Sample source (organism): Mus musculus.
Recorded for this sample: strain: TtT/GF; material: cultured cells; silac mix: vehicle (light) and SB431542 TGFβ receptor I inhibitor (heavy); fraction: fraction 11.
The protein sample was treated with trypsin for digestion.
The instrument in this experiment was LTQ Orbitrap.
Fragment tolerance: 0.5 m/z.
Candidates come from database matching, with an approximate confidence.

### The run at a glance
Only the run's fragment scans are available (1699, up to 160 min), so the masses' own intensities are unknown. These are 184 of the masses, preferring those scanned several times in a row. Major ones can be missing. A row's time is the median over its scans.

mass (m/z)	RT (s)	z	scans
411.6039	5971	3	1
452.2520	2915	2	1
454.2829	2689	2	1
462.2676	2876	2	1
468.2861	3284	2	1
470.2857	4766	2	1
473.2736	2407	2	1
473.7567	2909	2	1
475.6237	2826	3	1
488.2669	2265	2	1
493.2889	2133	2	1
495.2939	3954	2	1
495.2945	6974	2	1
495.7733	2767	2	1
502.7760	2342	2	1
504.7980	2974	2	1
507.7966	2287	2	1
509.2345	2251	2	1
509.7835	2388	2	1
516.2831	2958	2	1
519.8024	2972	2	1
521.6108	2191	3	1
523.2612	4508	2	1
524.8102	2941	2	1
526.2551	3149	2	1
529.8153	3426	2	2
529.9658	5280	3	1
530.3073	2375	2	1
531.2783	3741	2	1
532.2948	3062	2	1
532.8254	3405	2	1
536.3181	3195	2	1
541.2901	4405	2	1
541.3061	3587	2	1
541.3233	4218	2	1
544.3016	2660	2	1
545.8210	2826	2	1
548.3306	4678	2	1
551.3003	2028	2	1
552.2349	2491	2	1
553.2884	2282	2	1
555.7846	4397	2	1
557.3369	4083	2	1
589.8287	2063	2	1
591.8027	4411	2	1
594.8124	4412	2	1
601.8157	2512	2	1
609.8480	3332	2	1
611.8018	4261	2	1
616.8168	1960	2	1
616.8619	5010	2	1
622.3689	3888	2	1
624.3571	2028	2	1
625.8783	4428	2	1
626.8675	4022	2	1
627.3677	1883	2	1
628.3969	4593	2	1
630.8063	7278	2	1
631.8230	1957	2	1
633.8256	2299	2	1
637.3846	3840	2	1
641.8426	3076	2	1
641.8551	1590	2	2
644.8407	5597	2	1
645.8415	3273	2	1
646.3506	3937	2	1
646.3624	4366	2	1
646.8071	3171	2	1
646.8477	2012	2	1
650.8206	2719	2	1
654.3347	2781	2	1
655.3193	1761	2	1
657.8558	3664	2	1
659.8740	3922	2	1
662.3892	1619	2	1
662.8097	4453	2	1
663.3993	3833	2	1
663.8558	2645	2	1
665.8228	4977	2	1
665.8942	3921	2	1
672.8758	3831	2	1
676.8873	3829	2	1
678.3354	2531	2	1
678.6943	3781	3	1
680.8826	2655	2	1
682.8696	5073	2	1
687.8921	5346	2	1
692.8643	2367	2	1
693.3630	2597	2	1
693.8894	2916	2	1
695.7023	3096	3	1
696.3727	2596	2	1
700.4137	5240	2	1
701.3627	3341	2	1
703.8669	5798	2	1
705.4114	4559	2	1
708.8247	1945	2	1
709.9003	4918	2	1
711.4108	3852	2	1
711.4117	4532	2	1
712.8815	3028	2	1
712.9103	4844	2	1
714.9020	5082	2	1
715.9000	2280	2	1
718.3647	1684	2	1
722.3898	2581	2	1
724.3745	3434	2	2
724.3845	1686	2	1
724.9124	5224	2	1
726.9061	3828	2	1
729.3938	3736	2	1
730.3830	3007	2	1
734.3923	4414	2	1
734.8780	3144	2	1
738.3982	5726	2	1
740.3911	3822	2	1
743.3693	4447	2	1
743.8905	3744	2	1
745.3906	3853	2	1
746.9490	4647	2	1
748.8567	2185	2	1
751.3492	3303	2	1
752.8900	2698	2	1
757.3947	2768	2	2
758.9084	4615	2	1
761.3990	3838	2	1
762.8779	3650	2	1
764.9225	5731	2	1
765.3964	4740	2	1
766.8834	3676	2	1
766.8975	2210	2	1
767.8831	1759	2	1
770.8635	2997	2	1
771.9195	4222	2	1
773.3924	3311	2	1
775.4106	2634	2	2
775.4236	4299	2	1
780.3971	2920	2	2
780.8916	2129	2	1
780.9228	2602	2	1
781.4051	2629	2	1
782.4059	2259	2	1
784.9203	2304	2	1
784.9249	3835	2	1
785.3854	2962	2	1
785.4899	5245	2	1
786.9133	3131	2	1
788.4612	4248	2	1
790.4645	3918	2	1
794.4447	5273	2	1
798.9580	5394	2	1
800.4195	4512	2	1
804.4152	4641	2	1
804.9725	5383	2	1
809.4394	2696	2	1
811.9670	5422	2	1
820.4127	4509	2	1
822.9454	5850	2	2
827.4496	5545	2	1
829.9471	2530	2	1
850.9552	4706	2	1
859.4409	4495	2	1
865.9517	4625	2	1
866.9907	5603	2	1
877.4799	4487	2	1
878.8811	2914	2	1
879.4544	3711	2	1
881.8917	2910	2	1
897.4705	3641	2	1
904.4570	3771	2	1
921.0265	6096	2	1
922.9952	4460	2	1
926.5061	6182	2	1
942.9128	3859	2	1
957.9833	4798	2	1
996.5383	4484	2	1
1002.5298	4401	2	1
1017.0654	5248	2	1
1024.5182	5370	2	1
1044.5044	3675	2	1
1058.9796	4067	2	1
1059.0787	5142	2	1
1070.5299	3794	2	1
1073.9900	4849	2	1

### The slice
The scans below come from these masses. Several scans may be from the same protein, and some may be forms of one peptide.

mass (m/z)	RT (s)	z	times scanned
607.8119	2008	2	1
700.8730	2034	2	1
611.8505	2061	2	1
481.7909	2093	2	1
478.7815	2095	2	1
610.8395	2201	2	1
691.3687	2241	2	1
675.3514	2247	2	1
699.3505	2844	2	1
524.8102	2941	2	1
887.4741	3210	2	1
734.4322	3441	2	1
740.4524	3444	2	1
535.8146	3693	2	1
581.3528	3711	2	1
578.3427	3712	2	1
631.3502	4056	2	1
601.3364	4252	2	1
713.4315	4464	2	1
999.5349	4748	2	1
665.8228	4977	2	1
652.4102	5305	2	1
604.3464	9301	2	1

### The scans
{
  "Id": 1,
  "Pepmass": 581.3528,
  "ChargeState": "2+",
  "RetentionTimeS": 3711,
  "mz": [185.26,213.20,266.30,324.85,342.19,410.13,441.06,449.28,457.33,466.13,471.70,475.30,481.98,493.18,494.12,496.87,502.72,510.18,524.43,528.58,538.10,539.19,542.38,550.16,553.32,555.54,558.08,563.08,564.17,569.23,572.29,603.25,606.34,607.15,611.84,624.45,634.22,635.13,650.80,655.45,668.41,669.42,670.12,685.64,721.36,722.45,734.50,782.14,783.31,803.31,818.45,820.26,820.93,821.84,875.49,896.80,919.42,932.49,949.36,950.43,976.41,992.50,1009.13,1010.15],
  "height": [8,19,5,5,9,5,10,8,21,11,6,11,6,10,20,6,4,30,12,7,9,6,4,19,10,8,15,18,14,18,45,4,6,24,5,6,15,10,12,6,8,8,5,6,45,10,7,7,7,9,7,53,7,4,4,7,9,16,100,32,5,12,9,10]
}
Explained peaks: y4+ = 494.12; y5+ = 607.15; y6+ = 721.36; y7+ = 820.26; y8+ = 949.36; y8++ = 475.30; b2+ = 213.20; b3+ = 342.19; b4+ = 441.06; b6+ = 668.41; b7+ = 782.14; y7-NH3+ = 803.31; b5-NH3+ = 538.10; b9-NH3+ = 992.50; p-H2O++ = 572.29; y6+ 13C = 722.45; y8+ 13C = 950.43
Call: LVEVNLNNIK(+6.02) (99%)
Source protein: Tropomodulin-3 (Tmod3, Q9JHJ0)

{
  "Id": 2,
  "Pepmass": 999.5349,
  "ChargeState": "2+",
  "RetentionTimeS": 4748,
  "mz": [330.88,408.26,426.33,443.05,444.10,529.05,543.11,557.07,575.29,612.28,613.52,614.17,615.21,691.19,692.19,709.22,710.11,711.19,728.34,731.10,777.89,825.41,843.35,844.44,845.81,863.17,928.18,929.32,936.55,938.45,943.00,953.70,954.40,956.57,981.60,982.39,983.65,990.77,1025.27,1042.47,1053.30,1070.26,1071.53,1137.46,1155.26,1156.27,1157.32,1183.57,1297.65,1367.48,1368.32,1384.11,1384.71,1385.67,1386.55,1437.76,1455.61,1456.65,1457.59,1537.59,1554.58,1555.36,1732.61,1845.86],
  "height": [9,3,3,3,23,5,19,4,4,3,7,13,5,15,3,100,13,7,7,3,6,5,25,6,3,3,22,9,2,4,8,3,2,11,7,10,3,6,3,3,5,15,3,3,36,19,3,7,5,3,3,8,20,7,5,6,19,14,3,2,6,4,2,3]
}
Explained peaks: y5+ = 691.19; y6+ = 825.41; y7+ = 956.57; y15++ = 943.00; b4+ = 443.05; b9+ = 1042.47; b15+ = 1845.86; y7-H2O+ = 938.45; b4-NH3+ = 426.33; b12-NH3+ = 1437.76; y5+ 13C = 692.19
Call: NWAAR(+6.02)QPDPMK(+6.02)FDYLK(+6.02) (70%)
Source protein: Arginine-hydroxylase NDUFAF5, mitochondrial (Ndufaf5, A2APY7), if the peptide is right

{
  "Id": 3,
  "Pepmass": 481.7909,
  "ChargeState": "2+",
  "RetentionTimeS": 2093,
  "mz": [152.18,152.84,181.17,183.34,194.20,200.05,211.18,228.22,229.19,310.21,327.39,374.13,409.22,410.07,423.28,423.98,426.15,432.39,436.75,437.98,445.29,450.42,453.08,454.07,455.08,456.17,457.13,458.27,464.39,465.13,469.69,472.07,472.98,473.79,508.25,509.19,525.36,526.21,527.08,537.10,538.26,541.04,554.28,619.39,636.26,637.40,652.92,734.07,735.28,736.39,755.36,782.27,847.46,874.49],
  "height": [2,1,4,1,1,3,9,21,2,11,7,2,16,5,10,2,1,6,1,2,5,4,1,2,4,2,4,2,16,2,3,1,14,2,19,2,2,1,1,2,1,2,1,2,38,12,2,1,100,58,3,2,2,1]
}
Explained peaks: y1+ = 181.17; y3+ = 409.22; y4+ = 508.25; y5+ = 636.26; y6+ = 735.28; y7++ = 432.39; b2+ = 228.22; b4+ = 455.08; b7+ = 782.27; y7-H2O++ = 423.28; b2-NH3+ = 211.18; a2+ = 200.05; y2+ or b3-NH3+ = 310.21; p-H2O++ = 472.98; y3+ 13C = 410.07; y4+ 13C = 509.19; y5+ 13C = 637.40; y6+ 13C = 736.39
Call: VQVQVVER(+6.02) (99%)
Source protein: Flotillin-1 (Flot1, O08917)

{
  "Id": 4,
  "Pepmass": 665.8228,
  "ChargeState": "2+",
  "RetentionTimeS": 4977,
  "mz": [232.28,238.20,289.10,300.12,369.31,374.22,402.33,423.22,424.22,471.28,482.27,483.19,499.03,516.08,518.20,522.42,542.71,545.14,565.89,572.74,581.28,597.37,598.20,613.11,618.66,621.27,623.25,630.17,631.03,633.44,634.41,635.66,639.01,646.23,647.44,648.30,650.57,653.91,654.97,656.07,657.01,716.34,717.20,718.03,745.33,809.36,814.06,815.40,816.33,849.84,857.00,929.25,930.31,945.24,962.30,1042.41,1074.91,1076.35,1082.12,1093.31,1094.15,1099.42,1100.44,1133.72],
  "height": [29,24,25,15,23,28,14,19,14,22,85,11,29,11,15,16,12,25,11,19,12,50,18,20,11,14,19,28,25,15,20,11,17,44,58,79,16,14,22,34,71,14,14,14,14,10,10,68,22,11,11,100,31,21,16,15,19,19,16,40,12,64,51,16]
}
Explained peaks: y2+ = 238.20; y3+ = 369.31; y4+ = 482.27; y5+ = 597.37; y7+ = 815.40; y8+ = 929.25; y9+ = 1042.41; y10+ = 1099.42; b3+ = 289.10; b4+ = 402.33; b5+ = 516.08; b9+ = 962.30; b10+ = 1093.31; b6-NH3+ = 646.23; b7-H2O+ = 716.34; b7-NH3+ = 717.20; b10-NH3+ = 1076.35; a4+ = 374.22; p-H2O++ = 657.01; y4+ 13C = 483.19; y5+ 13C = 598.20; y7+ 13C = 816.33; y8+ 13C = 930.31; b10+ 13C = 1094.15; y10+ 13C = 1100.44
Call: AC(+57.02)GLNFADLMGR(+6.02) (99%)
Source protein: Synaptic vesicle membrane protein VAT-1 homolog (Vat1, Q62465)

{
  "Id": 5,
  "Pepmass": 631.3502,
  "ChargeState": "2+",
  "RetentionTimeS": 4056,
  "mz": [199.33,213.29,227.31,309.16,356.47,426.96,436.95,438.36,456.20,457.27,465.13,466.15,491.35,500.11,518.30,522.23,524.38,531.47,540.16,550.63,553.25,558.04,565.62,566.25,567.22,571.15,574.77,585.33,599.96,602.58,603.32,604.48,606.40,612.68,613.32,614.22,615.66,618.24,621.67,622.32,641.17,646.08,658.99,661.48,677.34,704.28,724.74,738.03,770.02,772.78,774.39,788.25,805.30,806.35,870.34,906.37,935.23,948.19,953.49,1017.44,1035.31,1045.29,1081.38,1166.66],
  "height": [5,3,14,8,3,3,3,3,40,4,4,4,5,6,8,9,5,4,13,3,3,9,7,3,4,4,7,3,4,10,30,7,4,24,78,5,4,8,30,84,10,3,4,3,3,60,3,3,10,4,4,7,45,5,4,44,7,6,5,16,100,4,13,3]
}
Explained peaks: y2+ = 309.16; y3+ = 456.20; y4+ = 603.32; y5+ = 704.28; y6+ = 805.30; y7+ = 906.37; y8+ = 1035.31; y8++ = 518.30; y9++ = 574.77; b2+ = 227.31; b5+ = 558.04; b8+ = 953.49; b9+ = 1081.38; y4-H2O+ = 585.33; y8-H2O+ = 1017.44; b5-H2O+ = 540.16; b6-H2O+ = 641.17; p-H2O++ = 622.32; y4+ 13C = 604.48
Call: ILETTTFFQR(+6.02) (99%)
Source protein: UDP-glucose:glycoprotein glucosyltransferase 1 (Uggt1, Q6P5E4)

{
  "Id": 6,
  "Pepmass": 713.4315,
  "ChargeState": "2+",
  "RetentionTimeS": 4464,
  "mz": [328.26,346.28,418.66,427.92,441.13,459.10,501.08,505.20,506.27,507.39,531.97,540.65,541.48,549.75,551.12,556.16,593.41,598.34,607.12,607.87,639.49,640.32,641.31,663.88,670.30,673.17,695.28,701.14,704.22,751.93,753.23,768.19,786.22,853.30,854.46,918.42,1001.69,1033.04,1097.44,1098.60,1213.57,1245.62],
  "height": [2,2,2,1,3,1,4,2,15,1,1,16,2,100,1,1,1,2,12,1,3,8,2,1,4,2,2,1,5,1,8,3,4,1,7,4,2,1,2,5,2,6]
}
Explained peaks: y4+ = 506.27; y5+ = 640.32; y7+ = 854.46; y9+ = 1098.60; y9++ = 549.75; y10+ = 1213.57; y10++ = 607.12; b3+ = 328.26; b6+ = 673.17; b7+ = 786.22; b11+ = 1245.62; y9-H2O++ = 540.65; b7-H2O+ = 768.19; p-H2O++ = 704.22; y4+ 13C = 507.39; y5+ 13C = 641.31
Call: VLDPFTIK(+6.02)PLDR(+6.02) (99%)
Source protein: Transketolase (Tkt, P40142)

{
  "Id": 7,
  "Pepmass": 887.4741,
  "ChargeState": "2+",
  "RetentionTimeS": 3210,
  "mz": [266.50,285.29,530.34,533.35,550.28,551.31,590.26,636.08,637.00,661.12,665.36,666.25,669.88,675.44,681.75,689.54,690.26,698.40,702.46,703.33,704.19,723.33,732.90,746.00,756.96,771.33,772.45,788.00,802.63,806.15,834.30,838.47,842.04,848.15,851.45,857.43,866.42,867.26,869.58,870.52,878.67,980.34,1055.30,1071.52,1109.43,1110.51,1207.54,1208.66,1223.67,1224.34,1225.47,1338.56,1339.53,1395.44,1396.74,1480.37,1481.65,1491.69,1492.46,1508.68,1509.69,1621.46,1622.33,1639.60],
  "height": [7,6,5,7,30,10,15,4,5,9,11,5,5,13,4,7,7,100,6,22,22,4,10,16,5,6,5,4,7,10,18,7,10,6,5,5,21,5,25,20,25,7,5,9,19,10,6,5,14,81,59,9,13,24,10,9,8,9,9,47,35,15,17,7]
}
Explained peaks: y5+ = 550.28; y6+ = 665.36; y9+ = 1071.52; b5+ = 590.26; b6+ = 703.33; b7+ = 866.42; b8+ = 980.34; b9+ = 1109.43; b10+ = 1224.34; b11+ = 1338.56; b11++ = 669.88; b12+ = 1395.44; b12++ = 698.40; b13+ = 1508.68; y5-NH3+ = 533.35; b10-NH3+ = 1207.54; b13-NH3+ = 1491.69; a6+ = 675.44; a7+ = 838.47; p-H2O++ = 878.67; y5+ 13C = 551.31; y6+ 13C = 666.25; b7+ 13C = 867.26; b9+ 13C = 1110.51; b10-NH3+ 13C = 1208.66; b10+ 13C = 1225.47; b13+ 13C = 1509.69
Call: R(+6.02)GPC(+57.02)IIYNEDNGIIK(+6.02) (99%)
Source protein: Large ribosomal subunit protein uL4 (Rpl4, Q9D8E6)

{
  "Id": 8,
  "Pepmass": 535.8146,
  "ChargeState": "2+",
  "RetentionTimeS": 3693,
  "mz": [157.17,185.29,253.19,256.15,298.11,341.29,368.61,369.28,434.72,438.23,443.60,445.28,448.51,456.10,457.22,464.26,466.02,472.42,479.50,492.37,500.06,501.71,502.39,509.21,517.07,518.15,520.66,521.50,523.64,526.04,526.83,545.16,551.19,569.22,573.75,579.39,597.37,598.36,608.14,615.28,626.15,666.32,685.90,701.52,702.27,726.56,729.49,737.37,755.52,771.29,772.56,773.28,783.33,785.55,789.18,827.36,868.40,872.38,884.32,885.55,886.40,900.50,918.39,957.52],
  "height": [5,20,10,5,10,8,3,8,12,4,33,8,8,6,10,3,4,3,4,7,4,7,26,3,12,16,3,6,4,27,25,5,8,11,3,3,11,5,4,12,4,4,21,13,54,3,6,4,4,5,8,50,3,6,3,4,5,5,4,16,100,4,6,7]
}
Explained peaks: y3+ = 445.28; y4+ = 502.39; y5+ = 615.28; y6+ = 702.27; y7+ = 773.28; y8+ = 886.40; y8++ = 443.60; y9+ = 957.52; b2+ = 185.29; b3+ = 298.11; b4+ = 369.28; b5+ = 456.10; b6+ = 569.22; b9+ = 918.39; y5-H2O+ = 597.37; y8-H2O+ = 868.40; y8-H2O++ = 434.72; b5-H2O+ = 438.23; b6-H2O+ = 551.19; b8-H2O+ = 771.29; b9-H2O+ = 900.50; a2+ = 157.17; a4+ = 341.29; y5-H2O+ 13C = 598.36
Call: LALASLGYEK(+6.02) (99%)
Source protein: Programmed cell death 6-interacting protein (Pdcd6ip, Q9WU78)

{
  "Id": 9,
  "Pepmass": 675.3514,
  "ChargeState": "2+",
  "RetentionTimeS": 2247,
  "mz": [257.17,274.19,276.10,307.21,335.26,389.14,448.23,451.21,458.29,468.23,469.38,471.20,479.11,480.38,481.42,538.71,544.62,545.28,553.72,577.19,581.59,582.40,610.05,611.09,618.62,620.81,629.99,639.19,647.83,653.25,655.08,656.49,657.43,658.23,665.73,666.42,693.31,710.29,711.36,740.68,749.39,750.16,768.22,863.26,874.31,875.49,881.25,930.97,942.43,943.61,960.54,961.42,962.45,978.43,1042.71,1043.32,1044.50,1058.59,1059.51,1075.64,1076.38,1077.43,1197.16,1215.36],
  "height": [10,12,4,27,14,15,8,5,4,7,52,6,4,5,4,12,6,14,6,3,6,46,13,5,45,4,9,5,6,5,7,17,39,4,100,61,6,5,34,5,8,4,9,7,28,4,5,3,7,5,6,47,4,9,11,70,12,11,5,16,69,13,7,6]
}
Explained peaks: y3+ = 307.21; y4+ = 469.38; y5+ = 582.40; y6+ = 711.36; y7+ = 874.31; y8+ = 961.42; y9+ = 1076.38; y9++ = 538.71; y10++ = 618.62; b2+ = 274.19; b3+ = 389.14; b5+ = 639.19; b6+ = 768.22; b7+ = 881.25; b8+ = 1043.32; y4-H2O+ = 451.21; y6-H2O+ = 693.31; y9-H2O+ = 1058.59; b4-H2O+ = 458.29; b7-H2O+ = 863.26; a4+ = 448.23; p-H2O++ = 666.42; y7+ 13C = 875.49; y8+ 13C = 962.45; b8+ 13C = 1044.50; y9+ 13C = 1077.43
Call: LC(+57.02)DSYEIR(+6.02)PGK(+6.02) (99%)
Source protein: Heterogeneous nuclear ribonucleoprotein Q (Hnrnpr, Q8VHM5)

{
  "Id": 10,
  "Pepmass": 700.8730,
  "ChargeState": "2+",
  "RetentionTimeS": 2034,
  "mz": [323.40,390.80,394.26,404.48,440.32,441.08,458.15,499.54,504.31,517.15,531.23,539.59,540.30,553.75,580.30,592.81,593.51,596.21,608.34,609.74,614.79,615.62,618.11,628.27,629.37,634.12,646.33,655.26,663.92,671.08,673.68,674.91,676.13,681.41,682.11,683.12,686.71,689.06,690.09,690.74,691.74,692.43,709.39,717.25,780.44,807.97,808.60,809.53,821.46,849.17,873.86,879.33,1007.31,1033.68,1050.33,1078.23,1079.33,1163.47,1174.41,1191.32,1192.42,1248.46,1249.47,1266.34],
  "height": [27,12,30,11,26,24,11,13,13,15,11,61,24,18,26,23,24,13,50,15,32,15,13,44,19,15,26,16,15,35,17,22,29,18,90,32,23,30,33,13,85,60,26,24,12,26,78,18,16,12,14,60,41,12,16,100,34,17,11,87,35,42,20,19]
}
Explained peaks: y3+ = 323.40; y4+ = 394.26; y6+ = 593.51; y7+ = 692.43; y8+ = 821.46; b4+ = 580.30; b5+ = 709.39; b7+ = 879.33; b7++ = 440.32; b8+ = 1007.31; b9+ = 1078.23; b10+ = 1191.32; b11+ = 1248.46; b10-NH3+ = 1174.41; y5-H2O+ or b8++ = 504.31; p-H2O++ = 691.74; b9+ 13C = 1079.33; b10+ 13C = 1192.42; b11+ 13C = 1249.47
Call: R(+6.02)QC(+57.02)EEVAQALGK(+6.02) (99%)
Source protein: Galactokinase (Galk1, Q9R0N0)

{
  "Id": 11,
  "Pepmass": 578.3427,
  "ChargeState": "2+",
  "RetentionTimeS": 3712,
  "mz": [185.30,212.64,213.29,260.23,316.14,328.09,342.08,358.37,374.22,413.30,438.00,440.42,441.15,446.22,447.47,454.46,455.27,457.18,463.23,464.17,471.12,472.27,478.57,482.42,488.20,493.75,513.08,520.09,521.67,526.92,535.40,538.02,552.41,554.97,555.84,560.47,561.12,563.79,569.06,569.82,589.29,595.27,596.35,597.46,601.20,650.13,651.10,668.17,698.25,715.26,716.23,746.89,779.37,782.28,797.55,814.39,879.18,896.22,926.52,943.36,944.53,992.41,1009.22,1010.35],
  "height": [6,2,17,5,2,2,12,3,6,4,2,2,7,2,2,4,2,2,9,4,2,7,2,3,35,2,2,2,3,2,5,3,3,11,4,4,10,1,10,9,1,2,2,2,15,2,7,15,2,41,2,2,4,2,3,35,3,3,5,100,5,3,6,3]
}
Compared with scan 1, the neutral mass is about 6.02 Da lighter. The peaks in common include scan 1's b2+, b3+, b4+, b6+ and b7+. Shifted by that mass: scan 1's y4+ to 488.20, y5+ to 601.20, y6+ to 715.26, y7+ to 814.39, y8+ to 943.36.
Explained peaks: y2+ = 260.23; y3+ = 374.22; y4+ = 488.20; y5+ = 601.20; y6+ = 715.26; y7+ = 814.39; y8+ = 943.36; y8++ = 472.27; y9++ = 521.67; b2+ = 213.29; b3+ = 342.08; b4+ = 441.15; b5+ = 554.97; b6+ = 668.17; b7+ = 782.28; b8+ = 896.22; y4-NH3+ = 471.12; y8-NH3+ = 926.52; y8-H2O++ = 463.23; b5-NH3+ = 538.02; b9-NH3+ = 992.41; a4+ = 413.30; p-H2O++ = 569.06; b5+ 13C = 555.84; y6+ 13C = 716.23; y8+ 13C = 944.53
Call: LVEVNLNNIK (99%)
Source protein: Tropomodulin-3 (Tmod3, Q9JHJ0)

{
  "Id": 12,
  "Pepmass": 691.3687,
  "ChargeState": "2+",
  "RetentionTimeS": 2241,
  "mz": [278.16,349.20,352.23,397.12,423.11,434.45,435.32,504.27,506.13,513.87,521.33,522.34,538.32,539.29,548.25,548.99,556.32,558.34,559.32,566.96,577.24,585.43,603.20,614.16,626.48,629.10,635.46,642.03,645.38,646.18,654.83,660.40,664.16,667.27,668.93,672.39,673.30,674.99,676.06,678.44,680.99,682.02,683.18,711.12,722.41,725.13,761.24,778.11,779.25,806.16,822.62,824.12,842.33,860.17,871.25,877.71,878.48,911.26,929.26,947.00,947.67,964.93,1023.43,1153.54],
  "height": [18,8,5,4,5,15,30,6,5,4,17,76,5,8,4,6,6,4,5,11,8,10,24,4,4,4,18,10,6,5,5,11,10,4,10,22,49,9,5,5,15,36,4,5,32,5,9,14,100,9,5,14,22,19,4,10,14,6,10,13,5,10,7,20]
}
Explained peaks: y5+ = 435.32; y6+ = 522.34; y7+ = 635.46; y8+ = 722.41; y9+ = 779.25; y10+ = 878.48; y13+ = 1153.54; y13++ = 577.24; y14++ = 642.03; b6+ = 603.20; b7+ = 660.40; b6-H2O+ = 585.43; b9-H2O+ = 842.33; p-H2O++ = 682.02
Call: VESTSVGSISPGGAK(+6.02) (99%)
Source protein: Band 4.1-like protein 3 (Epb41l3, Q9WV92)

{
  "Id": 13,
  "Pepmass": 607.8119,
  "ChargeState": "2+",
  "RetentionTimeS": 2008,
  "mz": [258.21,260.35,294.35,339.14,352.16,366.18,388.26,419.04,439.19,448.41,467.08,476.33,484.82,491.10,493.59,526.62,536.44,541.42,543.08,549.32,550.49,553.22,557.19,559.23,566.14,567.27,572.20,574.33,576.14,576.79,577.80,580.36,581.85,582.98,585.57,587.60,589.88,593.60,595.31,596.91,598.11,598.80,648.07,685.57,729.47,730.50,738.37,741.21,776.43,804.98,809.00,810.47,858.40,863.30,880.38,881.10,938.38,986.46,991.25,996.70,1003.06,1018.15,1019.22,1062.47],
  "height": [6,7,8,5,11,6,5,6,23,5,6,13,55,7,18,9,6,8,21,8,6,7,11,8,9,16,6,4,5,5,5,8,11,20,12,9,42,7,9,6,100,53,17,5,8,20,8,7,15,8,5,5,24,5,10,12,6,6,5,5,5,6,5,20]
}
Explained peaks: y3+ = 352.16; y4+ = 439.19; y5+ = 567.27; y7+ = 858.40; y8+ = 986.46; b6+ = 776.43; b7+ = 863.30; b9+ = 1062.47; y5-H2O+ = 549.32; y8-H2O++ = 484.82; b3-H2O+ = 339.14; b4-H2O+ = 467.08; p-H2O++ = 598.80
Call: DLQQYQSQAK(+6.02) (99%)
Source protein: Vesicle-trafficking protein SEC22b (Sec22b, O08547)

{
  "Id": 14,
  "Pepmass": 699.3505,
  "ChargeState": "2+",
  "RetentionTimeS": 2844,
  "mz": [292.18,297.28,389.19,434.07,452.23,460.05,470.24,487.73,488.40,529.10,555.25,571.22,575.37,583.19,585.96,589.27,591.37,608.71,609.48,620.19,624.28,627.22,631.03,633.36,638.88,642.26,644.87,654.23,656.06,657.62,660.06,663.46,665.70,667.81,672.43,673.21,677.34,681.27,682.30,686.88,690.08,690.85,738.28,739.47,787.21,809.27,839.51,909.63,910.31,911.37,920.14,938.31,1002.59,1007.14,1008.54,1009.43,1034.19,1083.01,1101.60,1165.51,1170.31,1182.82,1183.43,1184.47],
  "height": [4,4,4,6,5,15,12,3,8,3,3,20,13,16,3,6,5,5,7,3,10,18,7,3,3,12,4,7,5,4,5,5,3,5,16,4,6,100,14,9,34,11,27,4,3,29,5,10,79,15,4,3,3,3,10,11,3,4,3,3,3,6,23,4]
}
Explained peaks: y4+ = 460.05; y5+ = 575.37; y6+ = 738.28; y7+ = 809.27; y8+ = 910.31; y9+ = 1009.43; y11+ = 1183.43; b4+ = 389.19; b6+ = 589.27; b9+ = 938.31; y11-H2O+ = 1165.51; y11-H2O++ = 583.19; b5-H2O+ = 470.24; b6-H2O+ = 571.22; b7-H2O+ = 642.26; p-H2O++ = 690.08; y6+ 13C = 739.47; y8+ 13C = 911.37; y11+ 13C = 1184.47
Call: LTSSVTAYDYSGK(+6.02) (99%)
Source protein: Cytochrome c oxidase subunit 7A2-like, mitochondrial (Cox7a2l, Q61387)

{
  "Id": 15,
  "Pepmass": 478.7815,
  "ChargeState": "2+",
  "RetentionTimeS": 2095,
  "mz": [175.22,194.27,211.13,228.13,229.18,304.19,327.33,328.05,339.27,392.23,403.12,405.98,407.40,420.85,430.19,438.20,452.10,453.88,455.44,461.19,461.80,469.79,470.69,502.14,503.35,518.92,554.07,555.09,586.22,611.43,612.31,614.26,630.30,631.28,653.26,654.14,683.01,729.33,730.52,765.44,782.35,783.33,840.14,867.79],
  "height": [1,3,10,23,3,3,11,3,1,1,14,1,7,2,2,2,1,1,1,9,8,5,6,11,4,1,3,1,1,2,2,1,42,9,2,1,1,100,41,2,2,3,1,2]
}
Against scan 3, this peptide measures about 6.02 Da lighter. Recurring here: that scan's b2+. Moved by the same mass: scan 3's y3+ to 403.12, y4+ to 502.14, y5+ to 630.30, y6+ to 729.33.
Explained peaks: y2+ = 304.19; y3+ = 403.12; y4+ = 502.14; y5+ = 630.30; y6+ = 729.33; b2+ = 228.13; b3+ = 327.33; b5+ = 554.07; b2-NH3+ = 211.13; b7-NH3+ = 765.44; p-H2O++ = 469.79; b5+ 13C = 555.09; y5+ 13C = 631.28; y6+ 13C = 730.52
Call: VQVQVVER (99%)
Source protein: Flotillin-1 (Flot1, O08917)

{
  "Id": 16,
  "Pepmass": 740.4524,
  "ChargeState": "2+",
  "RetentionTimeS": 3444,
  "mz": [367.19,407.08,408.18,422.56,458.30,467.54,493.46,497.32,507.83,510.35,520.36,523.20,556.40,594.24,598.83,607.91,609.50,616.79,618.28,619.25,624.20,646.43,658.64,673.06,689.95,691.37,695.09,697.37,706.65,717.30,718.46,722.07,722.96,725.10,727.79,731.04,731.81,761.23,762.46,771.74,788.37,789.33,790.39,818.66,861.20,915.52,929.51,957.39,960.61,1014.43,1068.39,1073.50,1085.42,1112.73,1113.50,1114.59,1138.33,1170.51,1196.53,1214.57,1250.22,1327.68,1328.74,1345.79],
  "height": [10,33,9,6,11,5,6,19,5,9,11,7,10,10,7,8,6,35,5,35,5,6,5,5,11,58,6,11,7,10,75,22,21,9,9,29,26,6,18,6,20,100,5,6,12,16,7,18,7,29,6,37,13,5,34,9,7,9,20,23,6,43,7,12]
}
Explained peaks: y3+ = 367.19; y5+ = 523.20; y6+ = 594.24; y7+ = 691.37; y8+ = 762.46; y10+ = 960.61; y11+ = 1073.50; b3+ = 407.08; b5+ = 619.25; b6+ = 718.46; b7+ = 789.33; b9+ = 957.39; b10+ = 1014.43; b10++ = 507.83; b11+ = 1113.50; b12+ = 1214.57; b12++ = 607.91; b13+ = 1327.68; b12-H2O+ = 1196.53; a9+ = 929.51; b3+ 13C = 408.18; b7+ 13C = 790.39; b11+ 13C = 1114.59; b13+ 13C = 1328.74
Call: R(+6.02)EDLVVAPAGVTLK(+6.02) (99%)
Source protein: Inosine-5'-monophosphate dehydrogenase 2 (Impdh2, P24547)

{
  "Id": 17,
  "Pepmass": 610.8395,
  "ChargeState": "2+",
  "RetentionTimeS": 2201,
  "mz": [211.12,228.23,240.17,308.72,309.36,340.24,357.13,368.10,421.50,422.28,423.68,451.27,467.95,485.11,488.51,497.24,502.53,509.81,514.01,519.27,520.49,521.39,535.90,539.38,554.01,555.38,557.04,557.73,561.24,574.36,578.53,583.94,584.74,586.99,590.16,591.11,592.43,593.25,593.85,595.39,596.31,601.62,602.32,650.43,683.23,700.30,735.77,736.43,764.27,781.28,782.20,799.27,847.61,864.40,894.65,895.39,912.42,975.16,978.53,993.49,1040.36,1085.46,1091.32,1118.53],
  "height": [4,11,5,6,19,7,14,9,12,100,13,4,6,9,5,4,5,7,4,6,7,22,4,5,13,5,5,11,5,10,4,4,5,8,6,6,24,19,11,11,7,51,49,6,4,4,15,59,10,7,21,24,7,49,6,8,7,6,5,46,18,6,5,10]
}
Explained peaks: y2+ = 309.36; y3+ = 422.28; y4+ = 521.39; y6+ = 736.43; y7+ = 864.40; y8+ = 993.49; y8++ = 497.24; b2+ = 228.23; b3+ = 357.13; b4+ = 485.11; b6+ = 700.30; b7+ = 799.27; b8+ = 912.42; b9+ = 1040.36; y7-H2O++ = 423.68; b2-NH3+ = 211.12; b3-NH3+ = 340.24; b5-H2O+ = 595.39; b6-NH3+ = 683.23; b7-H2O+ = 781.28; b7-NH3+ = 782.20; b8-NH3+ = 895.39; p-H2O++ = 601.62
Call: LNEQQSVLQR(+6.02) (99%)
Source protein: Structural maintenance of chromosomes protein 1A (Smc1a, Q9CU62)

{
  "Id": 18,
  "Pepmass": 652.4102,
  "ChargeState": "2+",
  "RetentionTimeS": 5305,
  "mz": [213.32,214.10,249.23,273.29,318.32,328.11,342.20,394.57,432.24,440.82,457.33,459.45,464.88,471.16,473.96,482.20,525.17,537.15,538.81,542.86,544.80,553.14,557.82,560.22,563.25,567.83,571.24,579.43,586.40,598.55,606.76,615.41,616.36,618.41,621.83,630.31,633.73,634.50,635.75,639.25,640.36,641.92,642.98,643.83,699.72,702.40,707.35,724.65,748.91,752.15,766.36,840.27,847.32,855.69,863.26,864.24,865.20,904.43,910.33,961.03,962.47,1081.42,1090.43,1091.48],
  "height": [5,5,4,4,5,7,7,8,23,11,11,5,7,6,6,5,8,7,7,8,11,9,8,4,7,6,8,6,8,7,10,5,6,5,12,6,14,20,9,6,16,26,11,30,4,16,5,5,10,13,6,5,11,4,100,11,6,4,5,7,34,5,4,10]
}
Explained peaks: y3+ = 457.33; y6+ = 766.36; y7+ = 863.26; y7++ = 432.24; y8+ = 962.47; y9+ = 1091.48; b3+ = 342.20; b8+ = 847.32; y7+ 13C = 864.24
Call: VLEVPPIVYLR(+6.02) (99%)
Source protein: Cytosolic acyl coenzyme A thioester hydrolase (Acot7, Q91V12)

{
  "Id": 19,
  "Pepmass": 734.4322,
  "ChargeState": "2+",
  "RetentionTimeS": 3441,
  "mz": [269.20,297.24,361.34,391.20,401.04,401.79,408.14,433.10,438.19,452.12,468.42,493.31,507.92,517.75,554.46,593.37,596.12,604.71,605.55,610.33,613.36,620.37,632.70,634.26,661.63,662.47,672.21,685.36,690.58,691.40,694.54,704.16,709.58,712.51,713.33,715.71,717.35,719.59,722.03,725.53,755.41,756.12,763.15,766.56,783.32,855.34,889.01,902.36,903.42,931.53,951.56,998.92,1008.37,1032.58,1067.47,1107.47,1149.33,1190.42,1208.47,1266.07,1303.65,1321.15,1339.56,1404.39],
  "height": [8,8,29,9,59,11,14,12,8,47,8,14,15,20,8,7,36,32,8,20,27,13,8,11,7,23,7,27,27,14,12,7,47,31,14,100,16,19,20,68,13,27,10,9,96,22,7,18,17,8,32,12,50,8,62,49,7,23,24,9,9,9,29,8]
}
Explained peaks: y3+ = 361.34; y7+ = 685.36; y8+ = 756.12; y9+ = 855.34; y11+ = 1067.47; b3+ = 401.04; b5+ = 613.36; b6+ = 712.51; b7+ = 783.32; b9+ = 951.56; b10+ = 1008.37; b11+ = 1107.47; b11++ = 554.46; b12+ = 1208.47; b12++ = 604.71; b2-NH3+ = 269.20; b5-NH3+ = 596.12; b12-H2O+ = 1190.42; b13-H2O+ = 1303.65; p-H2O++ = 725.53; b6+ 13C = 713.33
Call: REDLVVAPAGVTLK (99%)
Source protein: Inosine-5'-monophosphate dehydrogenase 2 (Impdh2, P24547)

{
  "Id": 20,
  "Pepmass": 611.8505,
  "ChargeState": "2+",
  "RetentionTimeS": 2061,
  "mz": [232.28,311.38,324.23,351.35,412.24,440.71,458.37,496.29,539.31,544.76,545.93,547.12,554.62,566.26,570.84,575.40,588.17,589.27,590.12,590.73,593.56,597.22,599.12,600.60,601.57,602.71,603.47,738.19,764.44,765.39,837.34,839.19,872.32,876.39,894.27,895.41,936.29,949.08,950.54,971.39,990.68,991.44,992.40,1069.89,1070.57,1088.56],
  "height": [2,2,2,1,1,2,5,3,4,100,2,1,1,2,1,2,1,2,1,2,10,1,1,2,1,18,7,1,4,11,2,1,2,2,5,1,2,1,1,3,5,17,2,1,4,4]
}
Explained peaks: y7+ = 765.39; y8+ = 894.27; y9+ = 991.44; y9++ = 496.29; y10+ = 1088.56; y10++ = 544.76; b4+ = 458.37; b8+ = 872.32; b9+ = 971.39; y8-H2O+ = 876.39; b3-H2O+ = 311.38; p-H2O++ = 602.71; y8+ 13C = 895.41; y9+ 13C = 992.40
Call: K(+6.02)PPEPGMEVVK(+6.02) (99%)
Source protein: Phosphoribosylformylglycinamidine synthase (Pfas, Q5SUR0)

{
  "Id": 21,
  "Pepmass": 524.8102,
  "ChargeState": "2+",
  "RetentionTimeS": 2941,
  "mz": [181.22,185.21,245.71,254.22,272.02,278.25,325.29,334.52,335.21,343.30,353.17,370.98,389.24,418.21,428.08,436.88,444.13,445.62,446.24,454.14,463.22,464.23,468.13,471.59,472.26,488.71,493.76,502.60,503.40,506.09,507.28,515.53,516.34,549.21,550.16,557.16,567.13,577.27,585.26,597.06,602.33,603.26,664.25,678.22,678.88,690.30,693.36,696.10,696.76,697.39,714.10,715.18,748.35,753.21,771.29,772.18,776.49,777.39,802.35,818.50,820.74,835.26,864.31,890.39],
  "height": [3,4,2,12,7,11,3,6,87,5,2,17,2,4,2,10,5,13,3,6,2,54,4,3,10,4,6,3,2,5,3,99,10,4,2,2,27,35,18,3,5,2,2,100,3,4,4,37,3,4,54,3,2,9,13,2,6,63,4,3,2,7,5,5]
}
Explained peaks: y1+ = 181.22; y2+ = 278.25; y3+ = 335.21; y4+ = 464.23; y5+ = 577.27; y6+ = 678.22; y7+ = 777.39; y8+ = 890.39; y8++ = 445.62; b3+ = 272.02; b4+ = 370.98; b5+ = 472.26; b6+ = 585.26; b7+ = 714.10; b8+ = 771.29; y8-H2O++ = 436.88; b3-H2O+ = 254.22; b4-H2O+ = 353.17; b5-H2O+ = 454.14; b6-H2O+ = 567.13; b8-H2O+ = 753.21; a4+ = 343.30; p-H2O++ = 515.53; b7+ 13C = 715.18; b8+ 13C = 772.18
Call: GTIVTIEGPR(+6.02) (99%)
Source protein: S-methyl-5'-thioadenosine phosphorylase (Mtap, Q9CQ65)

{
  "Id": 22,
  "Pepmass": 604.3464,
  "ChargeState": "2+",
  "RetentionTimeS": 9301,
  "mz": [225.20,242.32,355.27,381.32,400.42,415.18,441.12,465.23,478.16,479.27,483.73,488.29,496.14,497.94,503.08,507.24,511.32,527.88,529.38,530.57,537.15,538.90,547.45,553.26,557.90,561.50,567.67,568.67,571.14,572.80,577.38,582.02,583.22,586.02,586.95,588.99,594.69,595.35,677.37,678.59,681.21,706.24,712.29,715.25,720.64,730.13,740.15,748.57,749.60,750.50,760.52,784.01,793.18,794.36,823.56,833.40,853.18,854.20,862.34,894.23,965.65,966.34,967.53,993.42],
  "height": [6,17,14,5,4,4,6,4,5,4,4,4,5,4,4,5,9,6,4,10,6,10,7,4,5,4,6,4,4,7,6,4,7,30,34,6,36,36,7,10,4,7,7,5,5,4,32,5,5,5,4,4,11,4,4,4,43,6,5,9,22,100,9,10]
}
Explained peaks: y6+ = 740.15; y7+ = 853.18; y8+ = 966.34; b3+ = 355.27; y9-H2O++ = 538.90; p-H2O++ = 595.35; y7+ 13C = 854.20; y8+ 13C = 967.53
Call: IQLINNMLDK(+6.02) (98%)
Source protein: Phosphoglycerate kinase 1 (Pgk1, P09411)

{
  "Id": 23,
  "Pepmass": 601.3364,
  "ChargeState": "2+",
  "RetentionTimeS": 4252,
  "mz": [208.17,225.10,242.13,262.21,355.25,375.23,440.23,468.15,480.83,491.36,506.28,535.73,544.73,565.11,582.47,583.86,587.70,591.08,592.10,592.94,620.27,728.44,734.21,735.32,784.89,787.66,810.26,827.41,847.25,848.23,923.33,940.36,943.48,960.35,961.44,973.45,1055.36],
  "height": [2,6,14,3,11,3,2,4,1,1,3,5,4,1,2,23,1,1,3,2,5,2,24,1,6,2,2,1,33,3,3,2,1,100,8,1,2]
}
Relative to scan 22, this peptide measures about 6.02 Da lighter. Shared peaks include that scan's b3+. Shifted by that mass: scan 22's y6+ to 734.21, y7+ to 847.25, y8+ to 960.35.
Explained peaks: y2+ = 262.21; y3+ = 375.23; y4+ = 506.28; y5+ = 620.27; y6+ = 734.21; y7+ = 847.25; y8+ = 960.35; y9++ = 544.73; b2+ = 242.13; b3+ = 355.25; b4+ = 468.15; b7+ = 827.41; y9-H2O++ = 535.73; b2-NH3+ = 225.10; b7-NH3+ = 810.26; b8-NH3+ = 923.33; a4+ = 440.23; y6+ 13C = 735.32; y7+ 13C = 848.23; y8+ 13C = 961.44
Call: IQLINNMLDK (99%)
Source protein: Phosphoglycerate kinase 1 (Pgk1, P09411)

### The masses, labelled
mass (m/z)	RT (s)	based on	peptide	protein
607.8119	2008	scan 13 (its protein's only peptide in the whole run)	DLQQYQSQAK(+6.02)	Sec22b (rests on one peptide)
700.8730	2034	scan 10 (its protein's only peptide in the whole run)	R(+6.02)QC(+57.02)EEVAQALGK(+6.02)	Galk1 (rests on one peptide)
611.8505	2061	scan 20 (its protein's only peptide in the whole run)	K(+6.02)PPEPGMEVVK(+6.02)	Pfas (rests on one peptide)
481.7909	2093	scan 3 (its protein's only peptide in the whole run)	VQVQVVER(+6.02)	Flot1 (rests on one peptide)
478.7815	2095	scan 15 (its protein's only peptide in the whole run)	VQVQVVER	Flot1 (rests on one peptide)
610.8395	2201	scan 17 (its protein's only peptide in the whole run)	LNEQQSVLQR(+6.02)	Smc1a (rests on one peptide)
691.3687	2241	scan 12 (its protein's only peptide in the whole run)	VESTSVGSISPGGAK(+6.02)	Epb41l3 (rests on one peptide)
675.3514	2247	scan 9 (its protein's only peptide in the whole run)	LC(+57.02)DSYEIR(+6.02)PGK(+6.02)	Hnrnpr (rests on one peptide)
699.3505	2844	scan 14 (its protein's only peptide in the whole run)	LTSSVTAYDYSGK(+6.02)	Cox7a2l (rests on one peptide)
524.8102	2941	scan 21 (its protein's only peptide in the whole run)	GTIVTIEGPR(+6.02)	Mtap (rests on one peptide)
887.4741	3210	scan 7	R(+6.02)GPC(+57.02)IIYNEDNGIIK(+6.02)	Rpl4
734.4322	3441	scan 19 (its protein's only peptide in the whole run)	REDLVVAPAGVTLK	Impdh2 (rests on one peptide)
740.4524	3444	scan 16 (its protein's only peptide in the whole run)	R(+6.02)EDLVVAPAGVTLK(+6.02)	Impdh2 (rests on one peptide)
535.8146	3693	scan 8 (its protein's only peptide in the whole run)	LALASLGYEK(+6.02)	Pdcd6ip (rests on one peptide)
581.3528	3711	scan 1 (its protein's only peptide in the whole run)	LVEVNLNNIK(+6.02)	Tmod3 (rests on one peptide)
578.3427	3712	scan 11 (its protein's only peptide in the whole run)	LVEVNLNNIK	Tmod3 (rests on one peptide)
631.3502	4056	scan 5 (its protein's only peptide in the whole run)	ILETTTFFQR(+6.02)	Uggt1 (rests on one peptide)
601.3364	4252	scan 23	IQLINNMLDK	Pgk1
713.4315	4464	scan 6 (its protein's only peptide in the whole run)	VLDPFTIK(+6.02)PLDR(+6.02)	Tkt (rests on one peptide)
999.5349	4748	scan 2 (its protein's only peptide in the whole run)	NWAAR(+6.02)QPDPMK(+6.02)FDYLK(+6.02) (uncertain)	Ndufaf5, if the peptide is right (rests on one peptide)
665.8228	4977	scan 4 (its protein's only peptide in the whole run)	AC(+57.02)GLNFADLMGR(+6.02)	Vat1 (rests on one peptide)
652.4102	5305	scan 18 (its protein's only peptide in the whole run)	VLEVPPIVYLR(+6.02)	Acot7 (rests on one peptide)
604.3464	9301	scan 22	IQLINNMLDK(+6.02)	Pgk1